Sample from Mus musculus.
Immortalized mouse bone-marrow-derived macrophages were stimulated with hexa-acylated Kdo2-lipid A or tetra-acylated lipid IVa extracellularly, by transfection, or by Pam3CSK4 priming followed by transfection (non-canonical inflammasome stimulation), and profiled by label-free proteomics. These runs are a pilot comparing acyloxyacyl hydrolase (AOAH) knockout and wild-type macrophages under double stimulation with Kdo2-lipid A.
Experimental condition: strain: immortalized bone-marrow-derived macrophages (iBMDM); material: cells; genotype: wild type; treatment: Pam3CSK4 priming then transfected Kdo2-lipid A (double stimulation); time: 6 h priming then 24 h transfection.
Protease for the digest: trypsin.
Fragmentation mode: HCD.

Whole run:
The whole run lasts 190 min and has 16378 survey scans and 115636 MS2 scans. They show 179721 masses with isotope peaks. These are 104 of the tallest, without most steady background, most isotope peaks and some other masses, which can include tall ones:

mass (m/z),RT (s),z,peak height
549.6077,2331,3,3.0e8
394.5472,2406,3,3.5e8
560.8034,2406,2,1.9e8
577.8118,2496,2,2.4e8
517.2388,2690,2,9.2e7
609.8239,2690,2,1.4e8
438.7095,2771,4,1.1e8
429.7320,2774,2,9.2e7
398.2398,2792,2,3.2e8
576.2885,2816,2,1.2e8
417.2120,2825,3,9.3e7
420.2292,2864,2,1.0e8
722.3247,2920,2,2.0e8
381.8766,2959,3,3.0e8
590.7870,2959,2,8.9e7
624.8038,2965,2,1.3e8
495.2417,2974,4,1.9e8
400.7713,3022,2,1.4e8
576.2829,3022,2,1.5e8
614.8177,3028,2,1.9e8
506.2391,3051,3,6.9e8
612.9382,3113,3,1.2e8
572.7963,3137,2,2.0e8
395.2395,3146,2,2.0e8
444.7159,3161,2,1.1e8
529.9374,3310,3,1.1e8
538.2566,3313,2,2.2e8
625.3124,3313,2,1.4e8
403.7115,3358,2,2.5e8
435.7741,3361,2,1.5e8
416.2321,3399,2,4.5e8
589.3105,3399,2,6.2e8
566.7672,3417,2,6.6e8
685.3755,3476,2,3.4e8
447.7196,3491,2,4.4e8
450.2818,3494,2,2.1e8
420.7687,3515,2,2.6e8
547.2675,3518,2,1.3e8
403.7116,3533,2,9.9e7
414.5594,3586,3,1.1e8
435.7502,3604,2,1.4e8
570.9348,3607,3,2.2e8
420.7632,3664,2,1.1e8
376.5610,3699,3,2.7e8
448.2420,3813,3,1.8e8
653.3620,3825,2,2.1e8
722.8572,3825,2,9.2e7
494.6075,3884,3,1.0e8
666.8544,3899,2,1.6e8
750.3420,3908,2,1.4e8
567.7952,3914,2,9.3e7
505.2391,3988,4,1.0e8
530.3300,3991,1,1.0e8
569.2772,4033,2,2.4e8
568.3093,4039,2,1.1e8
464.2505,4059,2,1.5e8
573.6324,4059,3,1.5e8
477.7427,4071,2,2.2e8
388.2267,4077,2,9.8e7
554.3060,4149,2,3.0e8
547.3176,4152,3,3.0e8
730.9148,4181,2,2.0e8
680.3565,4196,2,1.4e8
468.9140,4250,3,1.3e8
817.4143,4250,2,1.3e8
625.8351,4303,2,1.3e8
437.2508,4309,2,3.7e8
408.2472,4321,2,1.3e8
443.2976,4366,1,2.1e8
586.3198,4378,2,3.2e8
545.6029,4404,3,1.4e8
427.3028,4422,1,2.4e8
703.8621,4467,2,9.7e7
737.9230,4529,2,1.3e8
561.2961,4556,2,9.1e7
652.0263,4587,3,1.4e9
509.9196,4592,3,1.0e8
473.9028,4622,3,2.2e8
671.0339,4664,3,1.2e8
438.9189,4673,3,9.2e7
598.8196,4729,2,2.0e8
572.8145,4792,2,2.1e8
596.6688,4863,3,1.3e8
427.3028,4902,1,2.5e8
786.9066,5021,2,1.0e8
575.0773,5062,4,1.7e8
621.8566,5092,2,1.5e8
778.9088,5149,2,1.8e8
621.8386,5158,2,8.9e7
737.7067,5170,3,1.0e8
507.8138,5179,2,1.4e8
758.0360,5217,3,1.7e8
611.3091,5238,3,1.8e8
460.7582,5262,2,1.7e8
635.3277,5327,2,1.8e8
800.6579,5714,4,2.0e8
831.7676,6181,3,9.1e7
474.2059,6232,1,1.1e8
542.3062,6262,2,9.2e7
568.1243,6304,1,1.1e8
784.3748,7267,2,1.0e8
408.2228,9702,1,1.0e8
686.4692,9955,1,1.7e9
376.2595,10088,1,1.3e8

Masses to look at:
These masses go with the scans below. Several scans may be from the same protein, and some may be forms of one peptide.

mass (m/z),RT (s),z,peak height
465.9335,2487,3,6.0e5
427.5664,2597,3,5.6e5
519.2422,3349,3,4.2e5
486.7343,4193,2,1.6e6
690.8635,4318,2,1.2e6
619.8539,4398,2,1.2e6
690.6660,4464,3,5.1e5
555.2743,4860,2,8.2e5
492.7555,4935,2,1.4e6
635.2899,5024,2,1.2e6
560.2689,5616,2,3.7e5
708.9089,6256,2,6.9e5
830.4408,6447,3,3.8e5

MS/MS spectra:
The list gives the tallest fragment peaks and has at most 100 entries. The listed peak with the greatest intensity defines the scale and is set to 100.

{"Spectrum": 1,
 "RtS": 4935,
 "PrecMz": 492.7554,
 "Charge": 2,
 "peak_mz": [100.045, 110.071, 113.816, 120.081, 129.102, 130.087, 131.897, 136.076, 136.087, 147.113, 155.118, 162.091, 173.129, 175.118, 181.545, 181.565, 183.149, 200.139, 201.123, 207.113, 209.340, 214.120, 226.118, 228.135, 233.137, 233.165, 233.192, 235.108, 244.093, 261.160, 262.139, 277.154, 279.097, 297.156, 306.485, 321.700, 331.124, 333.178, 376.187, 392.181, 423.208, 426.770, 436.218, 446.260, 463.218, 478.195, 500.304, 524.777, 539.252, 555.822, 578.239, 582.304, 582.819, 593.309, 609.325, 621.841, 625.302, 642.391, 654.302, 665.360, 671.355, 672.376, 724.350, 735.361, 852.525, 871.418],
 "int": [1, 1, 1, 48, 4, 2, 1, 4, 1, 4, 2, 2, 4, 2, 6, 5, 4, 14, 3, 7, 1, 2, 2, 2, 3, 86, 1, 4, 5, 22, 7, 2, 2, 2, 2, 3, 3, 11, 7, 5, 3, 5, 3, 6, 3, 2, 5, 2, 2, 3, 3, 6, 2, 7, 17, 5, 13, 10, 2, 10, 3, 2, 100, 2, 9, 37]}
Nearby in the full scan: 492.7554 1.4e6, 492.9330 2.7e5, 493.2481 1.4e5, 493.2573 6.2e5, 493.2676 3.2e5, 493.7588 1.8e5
Call: LFDYLADK
How sure: high, 99%
Alternatives: none close
From: Eukaryotic translation initiation factor 3 subunit E (Eif3e, P60229)
Interpreted peaks: 724.350 is y6; 233.165 is a2; 120.081 is imm(F); 871.418 is y7; 261.160 is b2; 609.325 is y5; 333.178 is y3; 262.139 is y2; 376.187 is b3; 446.260 is y4; 392.181 is DYL internal; 136.076 is imm(Y); 129.102 is y1-H2O; 147.113 is y1; 436.218 is y7++; 463.218 is DYLA internal; 279.097 is DY internal; 130.087 is y1-NH3; 539.252 is b4; 277.154 is YL internal

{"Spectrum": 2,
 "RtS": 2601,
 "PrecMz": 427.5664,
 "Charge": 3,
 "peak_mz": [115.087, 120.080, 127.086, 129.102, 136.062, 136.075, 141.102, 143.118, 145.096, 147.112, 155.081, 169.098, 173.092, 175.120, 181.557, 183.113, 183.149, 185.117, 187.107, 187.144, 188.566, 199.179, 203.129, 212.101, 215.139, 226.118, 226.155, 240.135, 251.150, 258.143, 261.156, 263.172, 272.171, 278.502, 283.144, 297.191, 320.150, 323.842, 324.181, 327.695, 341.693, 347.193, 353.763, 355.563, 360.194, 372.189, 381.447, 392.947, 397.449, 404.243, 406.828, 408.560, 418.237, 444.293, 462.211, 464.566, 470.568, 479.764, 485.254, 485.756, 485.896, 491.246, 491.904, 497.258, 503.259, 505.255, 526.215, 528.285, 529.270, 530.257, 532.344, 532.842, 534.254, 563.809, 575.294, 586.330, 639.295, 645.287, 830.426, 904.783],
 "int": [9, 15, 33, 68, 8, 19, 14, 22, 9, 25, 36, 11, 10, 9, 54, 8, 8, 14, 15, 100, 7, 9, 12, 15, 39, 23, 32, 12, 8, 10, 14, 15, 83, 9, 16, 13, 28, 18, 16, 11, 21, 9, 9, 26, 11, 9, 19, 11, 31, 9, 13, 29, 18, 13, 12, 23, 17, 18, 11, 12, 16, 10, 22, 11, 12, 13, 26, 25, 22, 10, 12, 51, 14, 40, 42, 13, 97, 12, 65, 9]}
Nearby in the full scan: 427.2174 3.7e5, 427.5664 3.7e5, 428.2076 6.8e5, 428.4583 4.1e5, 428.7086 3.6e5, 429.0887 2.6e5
Call: GPAPKPDLSAAEK
How sure: high, 99%
Alternatives: none close
From: CD2-associated protein (Cd2ap, Q9JLQ0)
Interpreted peaks: 129.102 is y1-H2O; 830.426 is y8; 563.809 is y11++; 155.081 is b2; 127.086 is a2; 408.560 is y12+++; 147.112 is y1; 528.285 is y10++; 226.118 is b3; 479.764 is y9++; 258.143 is y2-H2O; 347.193 is y3

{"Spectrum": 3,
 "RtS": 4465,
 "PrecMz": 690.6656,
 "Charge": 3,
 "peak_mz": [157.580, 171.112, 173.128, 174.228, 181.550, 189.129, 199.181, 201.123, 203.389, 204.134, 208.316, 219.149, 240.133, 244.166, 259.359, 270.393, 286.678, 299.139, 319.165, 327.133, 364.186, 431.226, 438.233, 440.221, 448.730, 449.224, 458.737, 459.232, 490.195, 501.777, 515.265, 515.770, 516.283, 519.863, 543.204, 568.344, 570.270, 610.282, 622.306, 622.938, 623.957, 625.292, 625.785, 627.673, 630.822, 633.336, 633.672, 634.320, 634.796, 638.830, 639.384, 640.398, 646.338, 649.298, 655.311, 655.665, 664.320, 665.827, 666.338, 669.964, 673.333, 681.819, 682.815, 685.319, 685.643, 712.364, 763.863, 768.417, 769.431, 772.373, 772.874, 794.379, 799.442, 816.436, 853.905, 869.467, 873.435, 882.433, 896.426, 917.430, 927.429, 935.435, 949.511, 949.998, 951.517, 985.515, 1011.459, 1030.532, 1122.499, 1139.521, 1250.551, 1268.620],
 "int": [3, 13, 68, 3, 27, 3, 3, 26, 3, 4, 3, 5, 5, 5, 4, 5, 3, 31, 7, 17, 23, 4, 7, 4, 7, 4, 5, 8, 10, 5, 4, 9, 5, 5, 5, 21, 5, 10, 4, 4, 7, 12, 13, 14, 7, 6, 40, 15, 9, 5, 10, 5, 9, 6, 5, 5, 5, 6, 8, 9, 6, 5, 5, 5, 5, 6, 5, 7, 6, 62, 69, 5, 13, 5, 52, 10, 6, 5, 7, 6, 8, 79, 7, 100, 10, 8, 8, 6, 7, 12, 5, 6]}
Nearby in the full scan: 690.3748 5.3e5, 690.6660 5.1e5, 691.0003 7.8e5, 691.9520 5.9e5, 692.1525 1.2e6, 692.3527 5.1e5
Call: SLYYYIQQDTK(cam)GDYQK
How sure: low, 45%
Alternatives: SLYYYIQQDTKGD(cam)YQK, very low, 15%; SLYYYIQQDTKGDYQK(cam), very low, 5%; something else, very low, 35%
The site of the modification is ambiguous.
From: Annexin A2 (Anxa2, P07356), if the peptide is right
Interpreted peaks (first sequence): 935.435 is y14++; 772.874 is y12++ iso1; 173.128 is a2; 772.373 is y12++; 853.905 is y13++; 201.123 is b2; 364.186 is b3; 625.785 is y10-NH3++; 1139.521 is y9; 625.292 is y10-H2O++; 490.195 is YYY internal; 610.282 is y5; 1122.499 is y9-NH3; 448.730 is y7++; 438.233 is y3; 623.957 is y14+++; 763.863 is y12-NH3++; 570.270 is y9++; 1250.551 is y10-NH3

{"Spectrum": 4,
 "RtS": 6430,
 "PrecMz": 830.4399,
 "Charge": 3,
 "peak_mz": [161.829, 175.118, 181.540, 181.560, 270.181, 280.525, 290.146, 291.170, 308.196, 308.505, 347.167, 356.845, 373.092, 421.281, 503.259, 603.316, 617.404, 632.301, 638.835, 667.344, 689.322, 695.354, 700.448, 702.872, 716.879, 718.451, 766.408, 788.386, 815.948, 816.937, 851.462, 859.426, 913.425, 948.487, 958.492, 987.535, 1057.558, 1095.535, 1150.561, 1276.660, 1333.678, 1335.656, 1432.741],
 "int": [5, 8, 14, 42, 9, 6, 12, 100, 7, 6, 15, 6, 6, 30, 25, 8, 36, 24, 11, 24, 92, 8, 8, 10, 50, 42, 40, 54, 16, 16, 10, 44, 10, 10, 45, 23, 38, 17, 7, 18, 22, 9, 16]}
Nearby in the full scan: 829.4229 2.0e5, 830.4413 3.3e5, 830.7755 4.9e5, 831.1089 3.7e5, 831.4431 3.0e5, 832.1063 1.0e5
Call: LPPLPVTPGM(ox)EGAGVVVAVGEGVGDR
How sure: fairly high, 85%
Alternatives: PLPLPVTPGM(ox)EGAGVVVAVGEGVGDR, very low, 15%
These differ by one swap of neighbours.
From: Synaptic vesicle membrane protein VAT-1 homolog (Vat1, Q62465)
Interpreted peaks (first sequence): 689.322 is y7; 788.386 is y8; 958.492 is y10; 859.426 is y9; 718.451 is b7; 1057.558 is y11; 617.404 is b6; 421.281 is b4; 503.259 is y5; 632.301 is y6; 1333.678 is b14; 1276.660 is b13; 1432.741 is b15; 347.167 is y3; 290.146 is y2; 270.181 is VVA internal; 700.448 is b7-H2O; 175.118 is y1; 308.196 is b3

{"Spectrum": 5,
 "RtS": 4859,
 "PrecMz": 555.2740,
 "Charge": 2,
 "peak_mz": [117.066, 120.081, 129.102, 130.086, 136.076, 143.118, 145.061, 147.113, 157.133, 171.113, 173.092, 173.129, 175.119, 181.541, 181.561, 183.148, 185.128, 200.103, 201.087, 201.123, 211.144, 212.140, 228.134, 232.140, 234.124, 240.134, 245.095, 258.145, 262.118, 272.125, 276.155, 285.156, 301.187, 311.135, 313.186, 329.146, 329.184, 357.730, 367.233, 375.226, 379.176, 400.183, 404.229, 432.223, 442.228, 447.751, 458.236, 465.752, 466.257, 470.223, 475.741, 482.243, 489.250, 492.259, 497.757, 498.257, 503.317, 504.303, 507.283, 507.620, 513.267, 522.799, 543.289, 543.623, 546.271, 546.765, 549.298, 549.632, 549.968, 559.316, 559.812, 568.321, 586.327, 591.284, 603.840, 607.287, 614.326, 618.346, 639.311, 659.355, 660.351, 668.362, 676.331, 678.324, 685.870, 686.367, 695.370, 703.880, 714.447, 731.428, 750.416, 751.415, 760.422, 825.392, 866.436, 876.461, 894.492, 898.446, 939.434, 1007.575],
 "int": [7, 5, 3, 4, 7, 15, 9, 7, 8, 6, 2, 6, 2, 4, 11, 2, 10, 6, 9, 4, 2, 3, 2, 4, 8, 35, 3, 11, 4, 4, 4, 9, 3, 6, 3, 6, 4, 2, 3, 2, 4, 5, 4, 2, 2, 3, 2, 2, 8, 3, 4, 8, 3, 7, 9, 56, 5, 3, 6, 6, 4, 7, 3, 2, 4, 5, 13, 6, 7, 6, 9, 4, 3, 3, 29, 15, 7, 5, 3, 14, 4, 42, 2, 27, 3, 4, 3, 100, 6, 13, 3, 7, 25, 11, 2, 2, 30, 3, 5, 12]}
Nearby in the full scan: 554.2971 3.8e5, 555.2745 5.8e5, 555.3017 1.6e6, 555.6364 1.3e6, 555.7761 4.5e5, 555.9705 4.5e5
Call: GLNFADLM(ox)GR
How sure: fairly high, 90%
Alternatives: none close
From: Synaptic vesicle membrane protein VAT-1 homolog (Vat1, Q62465)
Interpreted peaks: 678.324 is y6; 607.287 is y5; 143.118 is a2; 825.392 is y7; 285.156 is b3; 614.326 is y6-CH4SO; 492.259 is y4; 171.113 is b2; 939.434 is y8; 120.081 is imm(F); 546.765 is precursor-NH3++; 379.176 is y3; 232.140 is y2; 404.229 is a4; 546.271 is precursor-H2O++; 470.223 is y8++; 543.289 is y5-CH4SO; 175.119 is y1; 432.223 is b4

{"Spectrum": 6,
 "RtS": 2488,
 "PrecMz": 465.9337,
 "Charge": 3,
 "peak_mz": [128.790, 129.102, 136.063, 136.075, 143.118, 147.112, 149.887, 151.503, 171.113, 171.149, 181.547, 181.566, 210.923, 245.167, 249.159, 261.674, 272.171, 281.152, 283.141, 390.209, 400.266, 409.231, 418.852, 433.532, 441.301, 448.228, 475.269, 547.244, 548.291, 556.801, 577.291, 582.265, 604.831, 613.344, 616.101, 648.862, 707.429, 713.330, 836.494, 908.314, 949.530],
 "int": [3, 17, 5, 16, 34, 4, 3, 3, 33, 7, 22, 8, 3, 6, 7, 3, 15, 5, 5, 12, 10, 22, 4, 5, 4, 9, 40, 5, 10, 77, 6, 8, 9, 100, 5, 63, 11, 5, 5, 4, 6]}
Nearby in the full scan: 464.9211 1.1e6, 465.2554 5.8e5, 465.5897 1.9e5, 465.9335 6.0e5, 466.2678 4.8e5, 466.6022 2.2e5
Call: VALYNQGHIKPR
How sure: high, 99%
Alternatives: none close
From: Synaptic vesicle membrane protein VAT-1 homolog (Vat1, Q62465)
Interpreted peaks: 613.344 is y10++; 556.801 is y9++; 648.862 is y11++; 475.269 is y8++; 143.118 is a2; 171.113 is b2; 409.231 is y10+++; 136.075 is imm(Y); 272.171 is y2; 707.429 is y6; 400.266 is y3; 548.291 is y9-NH3++; 604.831 is y10-NH3++; 949.530 is y8

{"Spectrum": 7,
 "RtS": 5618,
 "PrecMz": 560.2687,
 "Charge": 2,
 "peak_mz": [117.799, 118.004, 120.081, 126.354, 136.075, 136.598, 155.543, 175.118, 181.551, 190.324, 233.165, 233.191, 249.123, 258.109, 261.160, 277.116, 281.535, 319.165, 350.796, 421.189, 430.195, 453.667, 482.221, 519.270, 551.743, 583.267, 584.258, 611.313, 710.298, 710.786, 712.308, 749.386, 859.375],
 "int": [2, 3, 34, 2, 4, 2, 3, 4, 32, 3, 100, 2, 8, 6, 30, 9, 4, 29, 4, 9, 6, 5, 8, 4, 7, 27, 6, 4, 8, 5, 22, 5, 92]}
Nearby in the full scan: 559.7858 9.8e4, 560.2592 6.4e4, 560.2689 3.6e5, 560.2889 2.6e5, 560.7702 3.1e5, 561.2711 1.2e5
Call: FIFETFC(cam)R
How sure: high, 99%
Alternatives: none close
From: Eukaryotic translation initiation factor 3 subunit E (Eif3e, P60229)
Interpreted peaks: 233.165 is a2; 859.375 is y6; 120.081 is imm(F); 261.160 is b2; 583.267 is y4; 712.308 is y5; 421.189 is y6-H2O++; 277.116 is FE internal; 482.221 is y3; 249.123 is TF internal; 430.195 is y6++; 175.118 is y1

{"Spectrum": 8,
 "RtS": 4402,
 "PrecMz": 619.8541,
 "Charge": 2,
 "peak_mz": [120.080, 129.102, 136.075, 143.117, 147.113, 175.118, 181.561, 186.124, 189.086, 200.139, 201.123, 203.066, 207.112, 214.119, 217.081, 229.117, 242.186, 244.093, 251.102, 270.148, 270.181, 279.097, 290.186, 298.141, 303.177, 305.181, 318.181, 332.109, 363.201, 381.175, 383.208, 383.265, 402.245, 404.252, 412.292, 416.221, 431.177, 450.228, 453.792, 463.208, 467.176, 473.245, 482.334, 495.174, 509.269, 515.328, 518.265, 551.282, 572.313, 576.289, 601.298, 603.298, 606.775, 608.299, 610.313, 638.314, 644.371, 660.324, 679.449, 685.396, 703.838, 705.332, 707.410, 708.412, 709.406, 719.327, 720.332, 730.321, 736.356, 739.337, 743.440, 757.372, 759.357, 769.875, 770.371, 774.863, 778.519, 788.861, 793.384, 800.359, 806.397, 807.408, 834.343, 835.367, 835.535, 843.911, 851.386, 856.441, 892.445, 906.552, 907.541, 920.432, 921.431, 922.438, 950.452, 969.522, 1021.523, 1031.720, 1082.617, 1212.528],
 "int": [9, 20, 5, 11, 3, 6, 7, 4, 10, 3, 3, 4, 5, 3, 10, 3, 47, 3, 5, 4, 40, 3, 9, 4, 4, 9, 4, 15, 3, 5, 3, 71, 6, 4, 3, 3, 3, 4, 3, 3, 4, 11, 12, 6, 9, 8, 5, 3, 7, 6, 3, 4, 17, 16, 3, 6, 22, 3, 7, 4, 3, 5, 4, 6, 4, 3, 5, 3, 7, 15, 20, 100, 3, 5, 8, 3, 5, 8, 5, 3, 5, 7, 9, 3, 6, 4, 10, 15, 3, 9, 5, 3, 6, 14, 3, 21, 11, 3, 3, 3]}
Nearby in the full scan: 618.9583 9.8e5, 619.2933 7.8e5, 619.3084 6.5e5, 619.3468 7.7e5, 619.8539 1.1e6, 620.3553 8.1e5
Call: (cam)-VLLVPGPEKET
How sure: fairly high, 85%
Alternatives: something else, very low, 15%
From: Synaptic vesicle membrane protein VAT-1 homolog (Vat1, Q62465)
Interpreted peaks: 757.372 is y7; 383.265 is b3; 242.186 is a2; 270.181 is b2; 969.522 is y9; 129.102 is a1; 856.441 is y8; 482.334 is b4; 509.269 is PGPEK internal; 638.314 is PGPEKE internal; 381.175 is PGPE internal; 603.298 is y5; 1082.617 is y10; 660.324 is y6

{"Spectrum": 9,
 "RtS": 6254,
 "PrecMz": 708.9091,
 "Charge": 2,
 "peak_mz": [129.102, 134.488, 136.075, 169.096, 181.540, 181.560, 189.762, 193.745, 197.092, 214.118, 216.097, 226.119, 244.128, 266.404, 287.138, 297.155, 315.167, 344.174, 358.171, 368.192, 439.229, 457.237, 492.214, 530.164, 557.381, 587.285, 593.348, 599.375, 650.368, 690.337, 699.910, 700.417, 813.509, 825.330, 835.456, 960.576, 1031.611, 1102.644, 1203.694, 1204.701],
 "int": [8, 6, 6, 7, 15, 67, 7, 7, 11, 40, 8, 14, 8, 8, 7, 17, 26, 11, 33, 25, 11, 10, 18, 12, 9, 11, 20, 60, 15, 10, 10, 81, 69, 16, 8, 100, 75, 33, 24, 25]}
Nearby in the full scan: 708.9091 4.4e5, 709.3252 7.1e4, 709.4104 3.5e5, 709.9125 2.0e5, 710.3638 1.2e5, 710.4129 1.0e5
Call: VNTAAFLTPLELK
How sure: high, 99%
Alternatives: none close
From: CD2-associated protein (Cd2ap, Q9JLQ0)
Interpreted peaks: 960.576 is y8; 700.417 is y6; 1031.611 is y9; 813.509 is y7; 599.375 is y5; 214.118 is b2; 1102.644 is y10; 358.171 is NTAA internal; 315.167 is b3; 1204.701 is y11 iso1; 368.192 is b4-H2O; 1203.694 is y11; 593.348 is y11-H2O++; 297.155 is b3-H2O; 650.368 is y12-H2O++; 226.119 is TAA-H2O internal; 197.092 is b2-NH3; 587.285 is b6-NH3; 439.229 is b5-H2O; 457.237 is b5; 699.910 is precursor-H2O++; 216.097 is NT internal; 129.102 is y1-H2O; 244.128 is TAA internal

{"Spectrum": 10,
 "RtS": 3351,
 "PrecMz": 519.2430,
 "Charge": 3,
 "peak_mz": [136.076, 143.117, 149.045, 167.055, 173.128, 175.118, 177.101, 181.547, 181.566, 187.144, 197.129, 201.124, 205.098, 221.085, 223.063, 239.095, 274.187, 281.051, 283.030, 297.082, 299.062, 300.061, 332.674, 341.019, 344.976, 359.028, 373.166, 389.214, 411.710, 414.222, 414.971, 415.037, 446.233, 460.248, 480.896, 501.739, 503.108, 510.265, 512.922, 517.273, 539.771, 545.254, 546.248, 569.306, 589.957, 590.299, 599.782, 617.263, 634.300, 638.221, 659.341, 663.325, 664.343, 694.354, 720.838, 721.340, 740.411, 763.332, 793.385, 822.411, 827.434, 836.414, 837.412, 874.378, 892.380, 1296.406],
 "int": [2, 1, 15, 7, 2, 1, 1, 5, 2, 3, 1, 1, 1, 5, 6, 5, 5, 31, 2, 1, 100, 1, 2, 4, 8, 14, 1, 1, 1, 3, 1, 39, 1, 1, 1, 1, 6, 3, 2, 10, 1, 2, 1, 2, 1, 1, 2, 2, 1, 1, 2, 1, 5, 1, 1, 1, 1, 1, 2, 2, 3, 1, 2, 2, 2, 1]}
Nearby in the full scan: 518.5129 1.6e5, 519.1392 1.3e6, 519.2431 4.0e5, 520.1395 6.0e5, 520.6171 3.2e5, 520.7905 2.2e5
Call: EYRDAQEFGADVR
How sure: fairly high, 90%
Alternatives: none close
From: Bromodomain-containing protein 4 (Brd4, Q9ESU6)
Interpreted peaks: 517.273 is y5; 664.343 is y6; 274.187 is y2; 892.380 is b7; 136.076 is imm(Y); 617.263 is b5-H2O; 332.674 is y6++; 793.385 is y7; 545.254 is y10-H2O++; 373.166 is b6-H2O++; 763.332 is b6; 175.118 is y1; 460.248 is y4; 389.214 is y3

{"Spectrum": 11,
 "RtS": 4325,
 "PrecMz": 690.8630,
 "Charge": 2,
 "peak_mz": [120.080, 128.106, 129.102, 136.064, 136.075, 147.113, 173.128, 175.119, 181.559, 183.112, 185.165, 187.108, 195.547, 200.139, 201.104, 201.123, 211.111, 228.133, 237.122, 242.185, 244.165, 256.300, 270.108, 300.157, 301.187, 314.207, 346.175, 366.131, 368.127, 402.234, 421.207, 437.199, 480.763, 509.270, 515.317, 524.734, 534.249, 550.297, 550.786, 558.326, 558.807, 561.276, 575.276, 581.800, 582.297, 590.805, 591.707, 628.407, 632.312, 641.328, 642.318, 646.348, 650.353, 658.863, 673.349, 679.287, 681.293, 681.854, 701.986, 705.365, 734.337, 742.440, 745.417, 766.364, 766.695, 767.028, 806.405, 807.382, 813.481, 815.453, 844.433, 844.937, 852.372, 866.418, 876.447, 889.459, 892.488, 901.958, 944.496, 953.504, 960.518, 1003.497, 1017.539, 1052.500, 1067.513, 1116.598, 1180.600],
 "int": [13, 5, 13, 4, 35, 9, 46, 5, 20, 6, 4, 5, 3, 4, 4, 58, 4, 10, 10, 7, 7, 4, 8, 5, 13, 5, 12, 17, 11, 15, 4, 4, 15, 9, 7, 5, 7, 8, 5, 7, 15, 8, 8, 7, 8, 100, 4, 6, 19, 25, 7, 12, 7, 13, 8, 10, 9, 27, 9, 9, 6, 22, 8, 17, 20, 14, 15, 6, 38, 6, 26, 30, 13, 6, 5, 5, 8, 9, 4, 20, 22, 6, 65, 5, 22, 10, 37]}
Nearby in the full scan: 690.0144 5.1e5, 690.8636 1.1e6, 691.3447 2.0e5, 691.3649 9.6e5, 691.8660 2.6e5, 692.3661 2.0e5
Call: VTYGM(ox)ANLLTGPK
How sure: high, 99%
Alternatives: none close
From: Synaptic vesicle membrane protein VAT-1 homolog (Vat1, Q62465)
Interpreted peaks: 590.805 is y11++; 1017.539 is y10; 201.123 is b2; 173.128 is a2; 813.481 is y8; 1180.600 is y11; 136.075 is imm(Y); 681.854 is precursor-H2O++; 641.328 is y12++; 742.440 is y7; 960.518 is y9; 480.763 is y9++; 558.807 is y11-CH4SO++; 402.234 is y4; 129.102 is y1-H2O; 658.863 is precursor-CH4SO++; 301.187 is y3; 346.175 is b3-H2O; 368.127 is YGM(ox) internal; 1116.598 is y11-CH4SO; 228.133 is NL internal; 509.270 is y10++; 147.113 is y1; 582.297 is y11-NH3++; 515.317 is y5; 581.800 is y11-H2O++; 244.165 is y2; 628.407 is y6; 183.112 is b2-H2O; 421.207 is b4; 200.139 is NL-CO internal

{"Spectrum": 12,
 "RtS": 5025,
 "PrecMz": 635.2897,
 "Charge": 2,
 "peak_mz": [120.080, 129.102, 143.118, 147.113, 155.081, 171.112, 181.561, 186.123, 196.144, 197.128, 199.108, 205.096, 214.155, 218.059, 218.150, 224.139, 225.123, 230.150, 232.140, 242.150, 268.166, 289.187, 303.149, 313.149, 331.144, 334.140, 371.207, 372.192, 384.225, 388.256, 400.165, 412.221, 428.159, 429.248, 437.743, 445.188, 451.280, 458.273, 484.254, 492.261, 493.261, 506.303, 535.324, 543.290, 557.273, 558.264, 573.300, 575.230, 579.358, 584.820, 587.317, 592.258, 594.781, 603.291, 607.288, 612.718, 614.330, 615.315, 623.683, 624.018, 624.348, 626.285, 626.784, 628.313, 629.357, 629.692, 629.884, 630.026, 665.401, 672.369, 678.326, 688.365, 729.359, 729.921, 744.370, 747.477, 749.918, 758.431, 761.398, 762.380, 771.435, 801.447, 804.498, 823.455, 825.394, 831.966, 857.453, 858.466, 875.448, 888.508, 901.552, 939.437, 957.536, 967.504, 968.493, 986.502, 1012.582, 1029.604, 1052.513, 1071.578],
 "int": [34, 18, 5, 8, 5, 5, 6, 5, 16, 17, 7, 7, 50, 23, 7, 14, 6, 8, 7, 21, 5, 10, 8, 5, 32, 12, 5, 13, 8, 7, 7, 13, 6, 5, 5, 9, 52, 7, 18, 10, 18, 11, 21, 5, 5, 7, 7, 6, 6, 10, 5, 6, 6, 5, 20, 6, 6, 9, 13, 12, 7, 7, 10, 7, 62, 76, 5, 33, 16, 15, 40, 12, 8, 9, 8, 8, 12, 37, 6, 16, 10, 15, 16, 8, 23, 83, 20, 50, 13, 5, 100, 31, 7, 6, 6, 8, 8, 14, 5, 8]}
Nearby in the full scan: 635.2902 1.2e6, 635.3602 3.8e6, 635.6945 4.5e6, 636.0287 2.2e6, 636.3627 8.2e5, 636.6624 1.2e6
Relative to scan 5, the neutral mass is about 160.03 Da heavier. Shared peaks include scan 5's y2, y4, y5, y6, y7 and y8. Shifted by that mass: that scan's b2 to 331.144 (b3 here), b3 to 445.188 (b4 here), b4 to 592.258 (b5 here).
Call: C(cam)GLNFADLM(ox)GR
How sure: high, 99%
Alternatives: none close
From: Synaptic vesicle membrane protein VAT-1 homolog (Vat1, Q62465)
Interpreted peaks: 678.326 is y6; 120.080 is imm(F); 331.144 is b3; 939.437 is y8; 825.394 is y7; 218.059 is b2; 607.288 is y5; 492.261 is y4; 626.784 is precursor-NH3++; 445.188 is b4; 303.149 is a3; 232.140 is y2; 626.285 is precursor-H2O++; 761.398 is y7-CH4SO; 592.258 is b5; 575.230 is b5-NH3; 614.330 is y6-CH4SO; 428.159 is b4-NH3; 1052.513 is y9; 543.290 is y5-CH4SO; 603.291 is precursor-CH4SO++

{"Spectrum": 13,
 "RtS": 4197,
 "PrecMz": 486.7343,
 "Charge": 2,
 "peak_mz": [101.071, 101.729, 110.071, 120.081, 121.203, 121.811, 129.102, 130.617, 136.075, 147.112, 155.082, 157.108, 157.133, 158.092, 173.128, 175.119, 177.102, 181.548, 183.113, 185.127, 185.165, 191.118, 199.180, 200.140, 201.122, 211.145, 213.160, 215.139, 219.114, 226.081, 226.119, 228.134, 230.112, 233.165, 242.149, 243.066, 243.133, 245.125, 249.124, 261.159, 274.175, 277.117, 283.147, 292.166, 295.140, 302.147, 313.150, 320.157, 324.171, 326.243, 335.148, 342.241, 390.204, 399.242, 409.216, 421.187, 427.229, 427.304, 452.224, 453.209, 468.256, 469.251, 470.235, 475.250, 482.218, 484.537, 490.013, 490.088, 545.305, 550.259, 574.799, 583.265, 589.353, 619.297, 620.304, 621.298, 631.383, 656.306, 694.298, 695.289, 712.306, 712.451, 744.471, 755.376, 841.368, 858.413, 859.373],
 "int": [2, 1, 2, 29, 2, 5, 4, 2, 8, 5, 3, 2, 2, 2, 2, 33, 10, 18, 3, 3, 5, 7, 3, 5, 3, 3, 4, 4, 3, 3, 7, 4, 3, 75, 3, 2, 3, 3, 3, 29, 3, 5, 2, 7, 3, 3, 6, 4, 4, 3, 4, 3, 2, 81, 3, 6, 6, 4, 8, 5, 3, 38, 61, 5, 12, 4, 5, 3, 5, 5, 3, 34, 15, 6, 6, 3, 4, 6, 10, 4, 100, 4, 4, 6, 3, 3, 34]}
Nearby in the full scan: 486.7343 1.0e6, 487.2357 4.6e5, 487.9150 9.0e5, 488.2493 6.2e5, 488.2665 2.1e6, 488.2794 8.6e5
Against scan 7, this peptide measures about 147.07 Da lighter. Recurring here: scan 7's y1, y3, y4, y5 and y6.
Call: IFETFC(cam)R
How sure: high, 99%
Alternatives: none close
From: Eukaryotic translation initiation factor 3 subunit E (Eif3e, P60229)
Interpreted peaks: 712.306 is y5; 233.165 is a2; 583.265 is y4; 859.373 is y6; 175.119 is y1; 261.159 is b2; 120.081 is imm(F); 482.218 is y3; 694.298 is y5-H2O; 620.304 is b5-H2O; 421.187 is y6-H2O++; 277.117 is FE internal; 335.148 is y2; 841.368 is y6-H2O; 249.124 is TF internal; 390.204 is b3; 158.092 is y1-NH3; 157.108 is y1-H2O

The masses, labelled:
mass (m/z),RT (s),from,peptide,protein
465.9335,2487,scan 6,VALYNQGHIKPR,Vat1
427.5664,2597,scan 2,GPAPKPDLSAAEK,Cd2ap
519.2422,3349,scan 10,EYRDAQEFGADVR,Brd4
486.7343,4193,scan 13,IFETFC(cam)R,Eif3e
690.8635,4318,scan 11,VTYGM(ox)ANLLTGPK,Vat1
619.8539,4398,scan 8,(cam)-VLLVPGPEKET,Vat1
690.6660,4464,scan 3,SLYYYIQQDTK(cam)GDYQK (only a guess),"Anxa2, if the peptide is right"
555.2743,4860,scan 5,GLNFADLM(ox)GR,Vat1
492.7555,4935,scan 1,LFDYLADK,Eif3e
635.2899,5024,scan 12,C(cam)GLNFADLM(ox)GR,Vat1
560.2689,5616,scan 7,FIFETFC(cam)R,Eif3e
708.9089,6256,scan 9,VNTAAFLTPLELK,Cd2ap
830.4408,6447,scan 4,LPPLPVTPGM(ox)EGAGVVVAVGEGVGDR,Vat1

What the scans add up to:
- Scans 1, 7 and 13: 3 peptides of Eukaryotic translation initiation factor 3 subunit E (Eif3e, P60229). These scans cover residues 113-120 and 339-346 of its 445 residues.
- Scans 2 and 9: 2 peptides of CD2-associated protein (Cd2ap, Q9JLQ0). These scans cover residues 347-359 and 556-568 of its 637 residues.
- Scans 4, 5, 6, 8, 11 and 12: 6 peptides of Synaptic vesicle membrane protein VAT-1 homolog (Vat1, Q62465). These scans cover residues 99-109, 116-141, 296-308, 359-370 and 396-406 of its 406 residues.